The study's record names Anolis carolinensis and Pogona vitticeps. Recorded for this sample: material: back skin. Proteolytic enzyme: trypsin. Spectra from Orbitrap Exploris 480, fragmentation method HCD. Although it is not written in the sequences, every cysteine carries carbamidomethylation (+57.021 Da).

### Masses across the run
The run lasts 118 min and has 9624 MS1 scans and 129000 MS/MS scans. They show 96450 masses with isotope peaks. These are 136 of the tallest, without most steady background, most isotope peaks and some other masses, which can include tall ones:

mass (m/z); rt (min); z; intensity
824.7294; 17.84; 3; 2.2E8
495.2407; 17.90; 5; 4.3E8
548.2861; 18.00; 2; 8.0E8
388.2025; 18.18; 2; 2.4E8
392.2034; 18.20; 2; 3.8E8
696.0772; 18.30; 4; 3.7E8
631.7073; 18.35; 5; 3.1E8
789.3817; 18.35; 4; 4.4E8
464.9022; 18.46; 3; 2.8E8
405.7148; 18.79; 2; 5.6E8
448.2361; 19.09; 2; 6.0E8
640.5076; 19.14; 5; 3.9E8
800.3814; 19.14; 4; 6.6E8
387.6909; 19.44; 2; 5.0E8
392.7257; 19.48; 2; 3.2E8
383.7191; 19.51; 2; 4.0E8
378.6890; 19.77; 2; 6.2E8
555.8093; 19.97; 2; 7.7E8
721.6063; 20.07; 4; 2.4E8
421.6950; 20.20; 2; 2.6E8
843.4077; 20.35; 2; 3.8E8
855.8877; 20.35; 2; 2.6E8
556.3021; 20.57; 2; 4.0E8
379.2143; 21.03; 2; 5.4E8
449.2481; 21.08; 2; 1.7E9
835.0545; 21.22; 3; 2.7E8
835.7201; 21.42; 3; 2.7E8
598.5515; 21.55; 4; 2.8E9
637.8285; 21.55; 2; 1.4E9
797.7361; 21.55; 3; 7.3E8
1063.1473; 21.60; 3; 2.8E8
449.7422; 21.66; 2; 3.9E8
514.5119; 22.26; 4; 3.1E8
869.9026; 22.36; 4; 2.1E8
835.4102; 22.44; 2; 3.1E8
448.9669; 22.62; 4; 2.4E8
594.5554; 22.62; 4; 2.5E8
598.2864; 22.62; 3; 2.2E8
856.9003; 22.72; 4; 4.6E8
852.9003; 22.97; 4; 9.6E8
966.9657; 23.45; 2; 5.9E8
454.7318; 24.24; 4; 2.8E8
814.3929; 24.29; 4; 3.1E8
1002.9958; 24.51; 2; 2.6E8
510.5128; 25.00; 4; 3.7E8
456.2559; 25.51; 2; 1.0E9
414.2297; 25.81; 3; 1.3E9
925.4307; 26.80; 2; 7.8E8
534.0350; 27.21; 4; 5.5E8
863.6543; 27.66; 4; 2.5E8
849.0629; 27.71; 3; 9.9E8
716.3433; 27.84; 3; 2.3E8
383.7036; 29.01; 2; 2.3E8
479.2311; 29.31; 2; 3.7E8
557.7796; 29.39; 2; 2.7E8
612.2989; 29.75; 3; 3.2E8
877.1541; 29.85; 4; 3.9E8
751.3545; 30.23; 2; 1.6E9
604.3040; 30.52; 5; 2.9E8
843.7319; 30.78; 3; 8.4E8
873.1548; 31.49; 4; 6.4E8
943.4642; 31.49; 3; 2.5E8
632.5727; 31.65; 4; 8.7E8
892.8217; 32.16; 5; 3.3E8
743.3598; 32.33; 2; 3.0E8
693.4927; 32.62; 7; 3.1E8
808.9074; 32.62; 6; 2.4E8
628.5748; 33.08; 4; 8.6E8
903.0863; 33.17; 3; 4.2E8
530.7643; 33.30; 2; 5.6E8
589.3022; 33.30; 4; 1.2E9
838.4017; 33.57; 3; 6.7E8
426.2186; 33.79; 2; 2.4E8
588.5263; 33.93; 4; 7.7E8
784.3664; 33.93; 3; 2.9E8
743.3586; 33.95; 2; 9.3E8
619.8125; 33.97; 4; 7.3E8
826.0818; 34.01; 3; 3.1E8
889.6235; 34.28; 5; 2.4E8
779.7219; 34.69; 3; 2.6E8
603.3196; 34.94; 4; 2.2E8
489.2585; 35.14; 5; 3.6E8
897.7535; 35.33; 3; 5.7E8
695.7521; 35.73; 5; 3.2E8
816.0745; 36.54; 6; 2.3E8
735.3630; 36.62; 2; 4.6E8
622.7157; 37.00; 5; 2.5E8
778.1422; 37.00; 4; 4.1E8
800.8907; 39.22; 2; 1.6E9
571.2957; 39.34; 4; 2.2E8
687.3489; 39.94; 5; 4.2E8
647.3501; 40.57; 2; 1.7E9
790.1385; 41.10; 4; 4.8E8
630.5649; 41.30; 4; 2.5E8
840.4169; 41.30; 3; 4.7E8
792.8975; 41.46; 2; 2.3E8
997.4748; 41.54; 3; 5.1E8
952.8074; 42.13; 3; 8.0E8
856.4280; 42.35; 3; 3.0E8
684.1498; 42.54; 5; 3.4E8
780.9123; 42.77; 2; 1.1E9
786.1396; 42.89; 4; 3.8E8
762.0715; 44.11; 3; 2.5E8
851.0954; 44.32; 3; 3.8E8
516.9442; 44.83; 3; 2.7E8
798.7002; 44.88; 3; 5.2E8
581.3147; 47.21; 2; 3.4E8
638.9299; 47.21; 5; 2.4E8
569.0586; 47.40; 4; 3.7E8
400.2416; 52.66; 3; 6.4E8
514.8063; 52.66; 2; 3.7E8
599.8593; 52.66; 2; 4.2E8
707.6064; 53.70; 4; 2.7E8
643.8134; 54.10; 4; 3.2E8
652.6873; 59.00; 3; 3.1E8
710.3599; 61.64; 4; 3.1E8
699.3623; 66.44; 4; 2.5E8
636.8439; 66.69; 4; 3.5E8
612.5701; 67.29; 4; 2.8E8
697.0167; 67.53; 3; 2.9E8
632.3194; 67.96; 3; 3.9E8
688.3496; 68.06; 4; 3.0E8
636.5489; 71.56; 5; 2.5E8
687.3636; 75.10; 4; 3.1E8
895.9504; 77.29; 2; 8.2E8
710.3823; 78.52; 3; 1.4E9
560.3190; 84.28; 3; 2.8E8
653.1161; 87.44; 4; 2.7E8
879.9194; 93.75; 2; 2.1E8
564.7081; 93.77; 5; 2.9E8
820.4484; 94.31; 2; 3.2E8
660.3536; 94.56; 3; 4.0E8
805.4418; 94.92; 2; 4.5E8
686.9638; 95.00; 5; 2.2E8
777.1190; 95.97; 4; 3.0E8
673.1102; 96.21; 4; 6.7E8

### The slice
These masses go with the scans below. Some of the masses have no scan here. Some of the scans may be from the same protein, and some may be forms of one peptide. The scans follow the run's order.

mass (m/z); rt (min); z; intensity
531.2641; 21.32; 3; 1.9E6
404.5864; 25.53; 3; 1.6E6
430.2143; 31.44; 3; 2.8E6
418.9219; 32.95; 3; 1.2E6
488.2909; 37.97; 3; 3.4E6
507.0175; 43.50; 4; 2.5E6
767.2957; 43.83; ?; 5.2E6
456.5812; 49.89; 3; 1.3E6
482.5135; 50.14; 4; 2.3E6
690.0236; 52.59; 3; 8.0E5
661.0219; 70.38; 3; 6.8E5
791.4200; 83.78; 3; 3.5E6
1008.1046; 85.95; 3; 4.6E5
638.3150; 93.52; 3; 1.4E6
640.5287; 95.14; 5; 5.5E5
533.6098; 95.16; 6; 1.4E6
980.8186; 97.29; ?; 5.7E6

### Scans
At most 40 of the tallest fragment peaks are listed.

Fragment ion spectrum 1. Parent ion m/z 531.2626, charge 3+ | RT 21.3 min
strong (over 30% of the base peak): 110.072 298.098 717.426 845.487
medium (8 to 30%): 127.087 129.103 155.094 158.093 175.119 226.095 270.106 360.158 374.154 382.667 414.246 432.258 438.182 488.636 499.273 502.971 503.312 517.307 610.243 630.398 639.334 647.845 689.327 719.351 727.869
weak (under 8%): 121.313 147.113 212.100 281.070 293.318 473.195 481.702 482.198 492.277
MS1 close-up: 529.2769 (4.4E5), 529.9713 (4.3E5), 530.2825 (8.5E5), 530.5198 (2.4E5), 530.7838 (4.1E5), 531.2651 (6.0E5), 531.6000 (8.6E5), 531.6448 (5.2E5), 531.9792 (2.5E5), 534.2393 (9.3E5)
Proposed sequence: HCPNTHQSVVAVSR
Probability: 90%
Source protein: Glycogen debranching enzyme (AGL, A0A6J0UQ06)
Fragment ions: 175.119 -> y(1); 432.258 -> y(4); 630.398 -> y(6); 717.426 -> y(7); 845.487 -> y(8); 647.845 -> y(12)^2+; 727.869 -> y(13)^2+; 298.098 -> b(2); 610.243 -> b(5); 374.154 -> b(6)^2+; 438.182 -> b(7)^2+; 481.702 -> b(8)^2+; 158.093 -> y(1)-NH3; 414.246 -> y(4)-H2O; 639.334 -> y(12)-NH3^2+; 719.351 -> y(13)-NH3^2+; 270.106 -> a(2); 110.072 -> immonium H

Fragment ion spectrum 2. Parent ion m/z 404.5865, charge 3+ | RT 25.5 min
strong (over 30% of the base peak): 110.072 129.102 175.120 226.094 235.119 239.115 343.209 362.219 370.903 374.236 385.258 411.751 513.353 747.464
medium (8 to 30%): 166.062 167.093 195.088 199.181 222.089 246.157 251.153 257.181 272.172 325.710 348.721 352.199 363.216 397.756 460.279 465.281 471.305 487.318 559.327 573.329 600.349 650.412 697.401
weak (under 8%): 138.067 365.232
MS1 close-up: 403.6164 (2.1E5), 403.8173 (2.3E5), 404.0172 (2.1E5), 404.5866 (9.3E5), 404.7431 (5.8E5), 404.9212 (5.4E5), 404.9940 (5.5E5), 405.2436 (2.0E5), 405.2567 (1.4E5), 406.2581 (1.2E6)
Proposed sequence: THLIPHKIPR
Probability: 99%
Source protein: Sulfotransferase (LOC140701267, A0ABM5FXH9)
Fragment ions: 175.120 -> y(1); 272.172 -> y(2); 385.258 -> y(3); 513.353 -> y(4); 257.181 -> y(4)^2+; 650.412 -> y(5); 325.710 -> y(5)^2+; 747.464 -> y(6); 374.236 -> y(6)^2+; 487.318 -> y(8)^2+; 370.903 -> y(9)^3+; 239.115 -> b(2); 352.199 -> b(3); 465.281 -> b(4); 235.119 -> internal-PH; 251.153 -> internal-HL; 363.216 -> internal-PHK; 110.072 -> immonium H

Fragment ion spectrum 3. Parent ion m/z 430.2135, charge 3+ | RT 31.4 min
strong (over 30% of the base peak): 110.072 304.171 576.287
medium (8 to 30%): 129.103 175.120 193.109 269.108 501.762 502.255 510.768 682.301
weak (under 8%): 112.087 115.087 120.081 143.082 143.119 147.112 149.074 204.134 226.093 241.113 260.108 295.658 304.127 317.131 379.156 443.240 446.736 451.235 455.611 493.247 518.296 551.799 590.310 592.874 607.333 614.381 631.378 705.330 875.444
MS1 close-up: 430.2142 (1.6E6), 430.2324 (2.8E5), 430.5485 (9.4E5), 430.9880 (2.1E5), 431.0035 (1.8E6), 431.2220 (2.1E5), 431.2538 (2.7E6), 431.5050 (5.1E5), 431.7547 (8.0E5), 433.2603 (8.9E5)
Proposed sequence: HMQGIDFRER
Probability: 99%
Source protein: Glycogen debranching enzyme (AGL, A0A6J0UQ06)
Fragment ions: 175.120 -> y(1); 607.333 -> y(4); 304.171 -> y(4)^2+; 446.736 -> y(7)^2+; 510.768 -> y(8)^2+; 576.287 -> y(9)^2+; 269.108 -> b(2); 682.301 -> b(6); 443.240 -> y(3)-NH3; 590.310 -> y(4)-NH3; 295.658 -> y(4)-NH3^2+; 705.330 -> y(5)-NH3; 875.444 -> y(7)-NH3; 501.762 -> y(8)-H2O^2+; 502.255 -> y(8)-NH3^2+; 379.156 -> b(3)-H2O; 241.113 -> a(2); 260.108 -> internal-MQ; 317.131 -> internal-MQG; 110.072 -> immonium H; 112.087 -> immonium R-NH3; 120.081 -> immonium F

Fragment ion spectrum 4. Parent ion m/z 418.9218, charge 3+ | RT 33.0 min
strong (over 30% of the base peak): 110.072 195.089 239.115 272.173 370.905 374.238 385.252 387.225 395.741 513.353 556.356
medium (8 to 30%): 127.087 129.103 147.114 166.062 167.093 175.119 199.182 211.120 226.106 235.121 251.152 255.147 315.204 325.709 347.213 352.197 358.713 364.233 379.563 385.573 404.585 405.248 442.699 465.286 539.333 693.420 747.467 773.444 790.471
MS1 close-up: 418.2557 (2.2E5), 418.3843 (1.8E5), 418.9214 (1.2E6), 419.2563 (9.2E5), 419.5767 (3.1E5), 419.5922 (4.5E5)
Against scan 2, this peptide measures about 43.01 Da heavier. Recurring here: scan 2's b(2), b(3), b(4), y(1), y(2) and y(3). Shifted by that mass, divided by the ion's charge: that scan's y(4) to 556.356, y(5) to 693.420, y(5)^2+ to 347.213, y(6) to 790.471, y(6)^2+ to 395.741.
Proposed sequence: THLIPHK(carb)IPR
Probability: 90%
Source protein: Sulfotransferase (LOC140701267, A0ABM5FXH9)
Fragment ions: 175.119 -> y(1); 272.173 -> y(2); 385.252 -> y(3); 556.356 -> y(4); 693.420 -> y(5); 347.213 -> y(5)^2+; 790.471 -> y(6); 395.741 -> y(6)^2+; 239.115 -> b(2); 352.197 -> b(3); 465.286 -> b(4); 255.147 -> y(2)-NH3; 539.333 -> y(4)-NH3; 773.444 -> y(6)-NH3; 387.225 -> y(6)-NH3^2+; 211.120 -> a(2); 235.121 -> internal-PH; 251.152 -> internal-HL; 110.072 -> immonium H

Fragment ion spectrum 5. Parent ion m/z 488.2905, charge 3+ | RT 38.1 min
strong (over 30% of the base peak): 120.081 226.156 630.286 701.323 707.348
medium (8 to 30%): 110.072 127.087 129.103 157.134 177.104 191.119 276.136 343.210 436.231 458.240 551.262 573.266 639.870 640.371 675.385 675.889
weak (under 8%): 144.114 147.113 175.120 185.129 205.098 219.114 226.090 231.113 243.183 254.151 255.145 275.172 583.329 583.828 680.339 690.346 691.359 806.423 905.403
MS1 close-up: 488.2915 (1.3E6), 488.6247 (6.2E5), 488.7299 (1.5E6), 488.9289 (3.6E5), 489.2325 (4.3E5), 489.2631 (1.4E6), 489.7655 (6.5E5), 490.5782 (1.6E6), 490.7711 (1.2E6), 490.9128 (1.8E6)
Proposed sequence: LAINRLHQELGAK
Probability: 90%
Source protein: Glycogen debranching enzyme (AGL, A0A6J0UQ06)
Fragment ions: 147.113 -> y(1); 275.172 -> y(3); 583.329 -> y(10)^2+; 639.870 -> y(11)^2+; 675.385 -> y(12)^2+; 185.129 -> b(2); 129.103 -> y(1)-H2O; 157.134 -> a(2); 110.072 -> immonium H; 583.828 -> y(10)^2+ 13C; 640.371 -> y(11)^2+ 13C; 675.889 -> y(12)^2+ 13C

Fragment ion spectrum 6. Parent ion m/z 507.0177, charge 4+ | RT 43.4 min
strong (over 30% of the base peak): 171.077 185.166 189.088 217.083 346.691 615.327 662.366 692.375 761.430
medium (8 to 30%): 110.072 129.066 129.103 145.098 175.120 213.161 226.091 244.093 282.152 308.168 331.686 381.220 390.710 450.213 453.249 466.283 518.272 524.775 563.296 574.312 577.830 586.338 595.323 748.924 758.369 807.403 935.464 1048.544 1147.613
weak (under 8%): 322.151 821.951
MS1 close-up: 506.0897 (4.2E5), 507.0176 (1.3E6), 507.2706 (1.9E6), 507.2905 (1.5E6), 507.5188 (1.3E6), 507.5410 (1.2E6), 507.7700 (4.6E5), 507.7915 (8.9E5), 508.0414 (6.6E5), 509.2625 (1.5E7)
Proposed sequence: TDPSQHLVVIQDPEYKR
Probability: 99%
Source protein: Glycogen debranching enzyme (AGL, A0A6J0UQ06)
Fragment ions: 175.120 -> y(1); 466.283 -> y(3); 595.323 -> y(4); 692.375 -> y(5); 346.691 -> y(5)^2+; 807.403 -> y(6); 935.464 -> y(7); 1048.544 -> y(8); 524.775 -> y(8)^2+; 1147.613 -> y(9); 574.312 -> y(9)^2+; 748.924 -> y(12)^2+; 217.083 -> b(2); 615.327 -> y(10)-NH3^2+; 189.088 -> a(2); 185.166 -> internal-LV-CO; 213.161 -> internal-LV; 244.093 -> internal-QD; 450.213 -> internal-PSQH; 563.296 -> internal-PSQHL; 662.366 -> internal-PSQHLV; 110.072 -> immonium H

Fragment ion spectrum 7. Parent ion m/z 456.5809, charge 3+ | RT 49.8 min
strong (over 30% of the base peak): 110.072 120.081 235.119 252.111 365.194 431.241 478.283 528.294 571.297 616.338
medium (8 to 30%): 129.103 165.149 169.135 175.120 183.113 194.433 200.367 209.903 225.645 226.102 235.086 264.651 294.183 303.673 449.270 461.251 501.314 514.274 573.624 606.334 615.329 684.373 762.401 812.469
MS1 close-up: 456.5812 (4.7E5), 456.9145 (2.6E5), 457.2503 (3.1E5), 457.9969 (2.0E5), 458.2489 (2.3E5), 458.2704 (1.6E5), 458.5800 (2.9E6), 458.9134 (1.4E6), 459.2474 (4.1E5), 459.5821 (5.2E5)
Proposed sequence: NHLIQFSPHFK
Probability: 99%
Source protein: Glycogen debranching enzyme (AGL, A0A6J0UQ06)
Fragment ions: 294.183 -> y(2); 431.241 -> y(3); 528.294 -> y(4); 264.651 -> y(4)^2+; 615.329 -> y(5); 762.401 -> y(6); 252.111 -> b(2); 365.194 -> b(3); 478.283 -> b(4); 606.334 -> b(5); 303.673 -> b(5)^2+; 129.103 -> y(1)-H2O; 235.086 -> b(2)-NH3; 461.251 -> b(4)-NH3; 235.119 -> internal-PH; 110.072 -> immonium H; 120.081 -> immonium F

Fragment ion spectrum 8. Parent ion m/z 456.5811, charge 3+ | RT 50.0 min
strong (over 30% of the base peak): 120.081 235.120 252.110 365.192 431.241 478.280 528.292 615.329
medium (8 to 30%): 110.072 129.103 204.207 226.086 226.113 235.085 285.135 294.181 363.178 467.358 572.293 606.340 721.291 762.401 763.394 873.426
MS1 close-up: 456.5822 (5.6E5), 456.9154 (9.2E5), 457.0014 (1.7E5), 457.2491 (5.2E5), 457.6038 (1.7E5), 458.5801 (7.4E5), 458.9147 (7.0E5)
Same precursor as scan 7 and at about the same time. The peaks in common include scan 7's b(3), b(4), b(5), y(2), y(3), y(4), y(5) and y(6).
Proposed sequence: NHLIQFSPHFK
Probability: 99%
Source protein: Glycogen debranching enzyme (AGL, A0A6J0UQ06)
Fragment ions: 294.181 -> y(2); 431.241 -> y(3); 528.292 -> y(4); 615.329 -> y(5); 762.401 -> y(6); 252.110 -> b(2); 365.192 -> b(3); 478.280 -> b(4); 606.340 -> b(5); 129.103 -> y(1)-H2O; 873.426 -> y(7)-NH3; 235.085 -> b(2)-NH3; 235.120 -> internal-PH; 285.135 -> internal-HF; 110.072 -> immonium H; 120.081 -> immonium F

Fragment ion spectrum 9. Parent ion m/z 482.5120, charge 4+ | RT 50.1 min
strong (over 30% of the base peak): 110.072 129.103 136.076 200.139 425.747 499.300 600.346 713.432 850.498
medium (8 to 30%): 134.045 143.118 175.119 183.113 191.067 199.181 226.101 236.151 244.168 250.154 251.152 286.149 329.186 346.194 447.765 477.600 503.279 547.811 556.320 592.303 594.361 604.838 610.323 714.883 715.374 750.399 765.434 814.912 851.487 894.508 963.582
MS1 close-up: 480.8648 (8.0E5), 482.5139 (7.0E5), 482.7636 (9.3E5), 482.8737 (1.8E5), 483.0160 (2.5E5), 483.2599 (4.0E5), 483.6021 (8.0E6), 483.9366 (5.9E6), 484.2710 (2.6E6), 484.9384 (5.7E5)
Proposed sequence: VAKEAGYNMIHLTPVQR
Probability: 99%
Source protein: Glycogen debranching enzyme (AGL, A0A6J0UQ06)
Fragment ions: 175.119 -> y(1); 499.300 -> y(4); 250.154 -> y(4)^2+; 600.346 -> y(5); 713.432 -> y(6); 850.498 -> y(7); 425.747 -> y(7)^2+; 963.582 -> y(8); 547.811 -> y(9)^2+; 604.838 -> y(10)^2+; 714.883 -> y(12)^2+; 750.399 -> y(13)^2+; 814.912 -> y(14)^2+; 556.320 -> b(6); 286.149 -> y(2)-NH3; 143.118 -> a(2); 200.139 -> internal-AK; 251.152 -> internal-IH; 329.186 -> internal-AKE; 110.072 -> immonium H; 136.076 -> immonium Y

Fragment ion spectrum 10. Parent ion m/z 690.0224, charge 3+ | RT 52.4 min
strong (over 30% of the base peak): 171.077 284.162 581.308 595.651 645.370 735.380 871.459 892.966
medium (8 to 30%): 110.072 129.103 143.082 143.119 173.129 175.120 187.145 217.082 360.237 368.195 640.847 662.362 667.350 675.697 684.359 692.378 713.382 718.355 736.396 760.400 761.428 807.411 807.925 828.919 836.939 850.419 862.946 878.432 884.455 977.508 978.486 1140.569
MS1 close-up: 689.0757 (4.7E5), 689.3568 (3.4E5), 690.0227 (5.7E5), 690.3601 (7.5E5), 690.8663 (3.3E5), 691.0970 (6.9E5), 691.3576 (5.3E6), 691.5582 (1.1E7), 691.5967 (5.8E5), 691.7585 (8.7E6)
Proposed sequence: TDPSQHLVVIQDPEYK(carb)R
Probability: 35%
Source protein: Glycogen debranching enzyme (AGL, A0A6J0UQ06), if the peptide is right
Fragment ions: 175.120 -> y(1); 735.380 -> y(5); 368.195 -> y(5)^2+; 850.419 -> y(6); 217.082 -> b(2); 878.432 -> b(8); 977.508 -> b(9); 667.350 -> b(12)^2+; 718.355 -> y(5)-NH3; 110.072 -> immonium H

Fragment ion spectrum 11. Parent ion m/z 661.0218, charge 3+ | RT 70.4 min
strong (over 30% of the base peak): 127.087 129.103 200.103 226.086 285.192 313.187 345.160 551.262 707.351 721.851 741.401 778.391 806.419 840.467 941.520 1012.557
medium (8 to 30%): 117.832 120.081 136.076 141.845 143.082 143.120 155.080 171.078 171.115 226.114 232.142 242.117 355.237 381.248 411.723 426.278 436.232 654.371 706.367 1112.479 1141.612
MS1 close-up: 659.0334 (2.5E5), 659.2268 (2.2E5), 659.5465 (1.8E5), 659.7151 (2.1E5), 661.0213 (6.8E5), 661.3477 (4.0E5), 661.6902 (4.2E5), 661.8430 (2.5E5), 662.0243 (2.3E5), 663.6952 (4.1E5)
Proposed sequence: AAGLLLGDEEATVSATHLGR
Probability: 99%
Source protein: Extended synaptotagmin-1 isoform X3 (ESYT1, A0A6J0T2K6)
Fragment ions: 232.142 -> y(2); 654.371 -> y(6); 741.401 -> y(7); 840.467 -> y(8); 941.520 -> y(9); 1012.557 -> y(10); 1141.612 -> y(11); 721.851 -> y(14)^2+; 778.391 -> y(15)^2+; 143.082 -> b(2); 200.103 -> b(3); 313.187 -> b(4); 426.278 -> b(5); 285.192 -> a(4); 143.120 -> internal-GL-CO; 171.115 -> internal-GL; 355.237 -> internal-AGLL

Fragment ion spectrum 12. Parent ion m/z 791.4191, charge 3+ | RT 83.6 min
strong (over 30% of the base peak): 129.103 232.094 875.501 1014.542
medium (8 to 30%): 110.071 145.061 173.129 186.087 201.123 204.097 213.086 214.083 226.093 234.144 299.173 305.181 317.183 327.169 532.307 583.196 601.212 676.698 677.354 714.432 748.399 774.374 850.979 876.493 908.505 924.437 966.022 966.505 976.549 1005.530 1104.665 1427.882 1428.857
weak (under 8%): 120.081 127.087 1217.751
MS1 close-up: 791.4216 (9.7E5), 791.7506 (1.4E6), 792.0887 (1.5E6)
Proposed sequence: SGSLPDDGSEPLLKTPFVNIASK
Probability: 99%
Source protein: Glycogen debranching enzyme (AGL, A0A6J0UQ06)
Fragment ions: 234.144 -> y(2); 305.181 -> y(3); 532.307 -> y(5); 875.501 -> y(8); 976.549 -> y(9); 1427.882 -> y(13); 714.432 -> y(13)^2+; 850.979 -> y(16)^2+; 908.505 -> y(17)^2+; 966.022 -> y(18)^2+; 1014.542 -> y(19)^2+; 145.061 -> b(2); 232.094 -> b(3); 129.103 -> y(1)-H2O; 201.123 -> y(4)-NH3^2+; 1005.530 -> y(19)-H2O^2+; 214.083 -> b(3)-H2O; 327.169 -> b(4)-H2O; 204.097 -> a(3); 213.086 -> internal-PD; 299.173 -> internal-NIA; 601.212 -> internal-PDDGSE; 120.081 -> immonium F

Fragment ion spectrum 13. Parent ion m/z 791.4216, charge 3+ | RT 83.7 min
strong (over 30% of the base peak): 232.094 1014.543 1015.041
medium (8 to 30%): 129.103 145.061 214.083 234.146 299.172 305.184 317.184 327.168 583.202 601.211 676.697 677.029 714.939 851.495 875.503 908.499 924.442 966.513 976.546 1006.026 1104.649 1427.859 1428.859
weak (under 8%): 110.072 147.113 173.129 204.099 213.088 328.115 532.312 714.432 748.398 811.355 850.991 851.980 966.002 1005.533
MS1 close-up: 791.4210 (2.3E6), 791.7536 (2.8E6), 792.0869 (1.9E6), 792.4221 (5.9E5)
Same precursor as scan 12 and at about the same time. Recurring here: that scan's y(8), y(9), y(13), y(13)^2+, y(16)^2+, y(17)^2+, y(18)^2+ and y(19)^2+.
Proposed sequence: SGSLPDDGSEPLLKTPFVNIASK
Probability: 99%
Source protein: Glycogen debranching enzyme (AGL, A0A6J0UQ06)
Fragment ions: 147.113 -> y(1); 234.146 -> y(2); 305.184 -> y(3); 532.312 -> y(5); 875.503 -> y(8); 976.546 -> y(9); 1104.649 -> y(10); 1427.859 -> y(13); 714.432 -> y(13)^2+; 850.991 -> y(16)^2+; 908.499 -> y(17)^2+; 966.002 -> y(18)^2+; 1014.543 -> y(19)^2+; 145.061 -> b(2); 232.094 -> b(3); 129.103 -> y(1)-H2O; 1005.533 -> y(19)-H2O^2+; 1006.026 -> y(19)-NH3^2+; 214.083 -> b(3)-H2O; 327.168 -> b(4)-H2O; 204.099 -> a(3); 213.088 -> internal-PD; 299.172 -> internal-NIA; 328.115 -> internal-PDD; 601.211 -> internal-PDDGSE; 714.939 -> y(13)^2+ 13C; 851.495 -> y(16)^2+ 13C; 1015.041 -> y(19)^2+ 13C; 1428.859 -> y(13) 13C

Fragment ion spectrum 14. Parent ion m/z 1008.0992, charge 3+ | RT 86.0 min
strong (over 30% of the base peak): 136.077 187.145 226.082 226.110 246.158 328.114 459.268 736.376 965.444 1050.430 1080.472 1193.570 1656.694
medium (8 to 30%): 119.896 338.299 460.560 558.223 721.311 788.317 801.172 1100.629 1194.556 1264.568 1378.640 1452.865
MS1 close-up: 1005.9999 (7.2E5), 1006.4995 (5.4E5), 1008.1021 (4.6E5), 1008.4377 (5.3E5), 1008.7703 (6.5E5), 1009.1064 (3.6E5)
Proposed sequence: TLDPDDMVYCGVYDNALDNDNYNVAR
Probability: 90%
Source protein: Glycogen debranching enzyme (AGL, A0A6J0UQ06)
Fragment ions: 246.158 -> y(2); 459.268 -> y(4); 736.376 -> y(6); 965.444 -> y(8); 1080.472 -> y(9); 1193.570 -> y(10); 1378.640 -> y(12); 788.317 -> b(7); 1050.430 -> b(9); 187.145 -> a(2); 328.114 -> internal-DPD; 558.223 -> internal-PDDMV; 136.077 -> immonium Y

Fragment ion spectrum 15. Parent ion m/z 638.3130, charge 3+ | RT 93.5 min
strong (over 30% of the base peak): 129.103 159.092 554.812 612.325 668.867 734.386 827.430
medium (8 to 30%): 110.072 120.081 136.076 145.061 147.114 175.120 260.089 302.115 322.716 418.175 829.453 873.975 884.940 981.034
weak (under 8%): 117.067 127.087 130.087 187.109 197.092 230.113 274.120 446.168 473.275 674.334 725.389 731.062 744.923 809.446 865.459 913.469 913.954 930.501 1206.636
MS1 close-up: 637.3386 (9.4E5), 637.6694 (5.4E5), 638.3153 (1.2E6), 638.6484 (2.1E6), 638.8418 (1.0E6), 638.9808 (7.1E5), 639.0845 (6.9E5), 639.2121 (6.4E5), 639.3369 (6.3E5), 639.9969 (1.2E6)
Proposed sequence: SGDWMIDYVSDRLISR
Probability: 99%
Source protein: Glycogen debranching enzyme (AGL, A0A6J0UQ06)
Fragment ions: 175.120 -> y(1); 322.716 -> y(5)^2+; 473.275 -> y(8)^2+; 554.812 -> y(9)^2+; 612.325 -> y(10)^2+; 668.867 -> y(11)^2+; 734.386 -> y(12)^2+; 827.430 -> y(13)^2+; 884.940 -> y(14)^2+; 145.061 -> b(2); 260.089 -> b(3); 446.168 -> b(4); 829.453 -> y(7)-NH3; 725.389 -> y(12)-H2O^2+; 117.067 -> a(2); 418.175 -> a(4); 187.109 -> internal-VS; 274.120 -> internal-DW-CO; 302.115 -> internal-DW; 136.076 -> immonium Y; 159.092 -> immonium W

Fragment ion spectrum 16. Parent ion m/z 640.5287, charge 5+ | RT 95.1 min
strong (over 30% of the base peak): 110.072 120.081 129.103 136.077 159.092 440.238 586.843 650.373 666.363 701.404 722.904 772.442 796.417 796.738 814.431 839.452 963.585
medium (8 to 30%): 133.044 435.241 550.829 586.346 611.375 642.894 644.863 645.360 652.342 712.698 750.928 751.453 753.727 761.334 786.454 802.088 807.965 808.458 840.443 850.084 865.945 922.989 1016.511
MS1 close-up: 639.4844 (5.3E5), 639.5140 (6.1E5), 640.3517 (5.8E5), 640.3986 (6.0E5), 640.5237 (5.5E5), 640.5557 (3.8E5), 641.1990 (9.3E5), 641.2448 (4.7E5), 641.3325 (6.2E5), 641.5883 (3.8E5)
Proposed sequence: LRPLMPAIAHALFMDITHDNECPIQHR isolated at M+2
Probability: 85%
Could also be: LRPLMPAIAHALFMDITHDN(deam)ECPIQHR isolated at M+1 (5%)
Deamidation and a 13C precursor both add about 1 Da.
Source protein: Glycogen debranching enzyme (AGL, A0A6J0UQ06)
Fragment ions under the best match: 440.238 -> y(3); 650.373 -> y(5); 611.375 -> b(5); 963.585 -> b(9); 550.829 -> b(10)^2+; 586.346 -> b(11)^2+; 642.894 -> b(12)^2+; 839.452 -> b(15)^2+; 796.417 -> b(21)^3+; 110.072 -> immonium H; 120.081 -> immonium F; 133.044 -> immonium C(cam); 586.843 -> b(11)^2+ 13C

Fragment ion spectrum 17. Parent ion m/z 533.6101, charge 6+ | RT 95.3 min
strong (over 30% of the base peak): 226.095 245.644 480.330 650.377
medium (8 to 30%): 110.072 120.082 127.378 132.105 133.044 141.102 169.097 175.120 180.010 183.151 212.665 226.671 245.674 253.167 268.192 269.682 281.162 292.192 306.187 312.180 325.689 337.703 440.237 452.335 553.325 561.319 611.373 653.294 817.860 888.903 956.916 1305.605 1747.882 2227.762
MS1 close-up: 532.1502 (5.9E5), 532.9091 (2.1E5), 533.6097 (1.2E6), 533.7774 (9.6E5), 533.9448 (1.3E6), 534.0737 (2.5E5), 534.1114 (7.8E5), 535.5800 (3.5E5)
Proposed sequence: LRPLMPAIAHALFMDITHDNECPIQHR
Probability: 90%
Source protein: Glycogen debranching enzyme (AGL, A0A6J0UQ06)
Fragment ions: 175.120 -> y(1); 312.180 -> y(2); 440.237 -> y(3); 553.325 -> y(4); 650.377 -> y(5); 325.689 -> y(5)^2+; 653.294 -> y(10)^2+; 817.860 -> y(13)^2+; 956.916 -> y(15)^2+; 480.330 -> b(4); 611.373 -> b(5); 306.187 -> b(5)^2+; 253.167 -> b(2)-NH3; 452.335 -> a(4); 141.102 -> internal-PA-CO; 169.097 -> internal-PA; 561.319 -> internal-PAIAHA; 110.072 -> immonium H; 120.082 -> immonium F; 133.044 -> immonium C(cam)

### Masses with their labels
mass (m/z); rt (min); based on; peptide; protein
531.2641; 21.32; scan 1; HCPNTHQSVVAVSR; AGL
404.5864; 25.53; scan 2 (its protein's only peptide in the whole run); THLIPHKIPR; Sulfotransferase (A0ABM5FXH9) (rests on one peptide)
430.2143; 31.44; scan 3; HMQGIDFRER; AGL
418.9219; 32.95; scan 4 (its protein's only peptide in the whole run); THLIPHK(carb)IPR; Sulfotransferase (A0ABM5FXH9) (rests on one peptide)
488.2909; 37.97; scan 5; LAINRLHQELGAK; AGL
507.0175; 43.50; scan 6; TDPSQHLVVIQDPEYKR; AGL
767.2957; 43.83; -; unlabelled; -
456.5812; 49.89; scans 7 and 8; NHLIQFSPHFK; AGL
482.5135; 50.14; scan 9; VAKEAGYNMIHLTPVQR; AGL
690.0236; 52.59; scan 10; TDPSQHLVVIQDPEYK(carb)R (only a guess); AGL, if the peptide is right
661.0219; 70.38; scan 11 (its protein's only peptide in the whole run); AAGLLLGDEEATVSATHLGR; ESYT1 (rests on one peptide)
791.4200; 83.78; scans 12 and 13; SGSLPDDGSEPLLKTPFVNIASK; AGL
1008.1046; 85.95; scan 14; TLDPDDMVYCGVYDNALDNDNYNVAR; AGL
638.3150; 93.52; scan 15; SGDWMIDYVSDRLISR; AGL
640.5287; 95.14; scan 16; LRPLMPAIAHALFMDITHDNECPIQHR isolated at M+2; AGL
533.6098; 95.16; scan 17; LRPLMPAIAHALFMDITHDNECPIQHR; AGL
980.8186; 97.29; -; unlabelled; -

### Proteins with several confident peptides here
- Scans 1, 3, 5, 6, 7, 8, 9, 12, 13, 14, 15, 16 and 17: 10 peptides of Glycogen debranching enzyme (AGL, A0A6J0UQ06). These scans cover residues 149-165, 326-342, 608-634, 702-714, 734-747, 864-897, 961-976, 1210-1219 and 1415-1440 of its 1531 residues. Scan 10 may belong here too.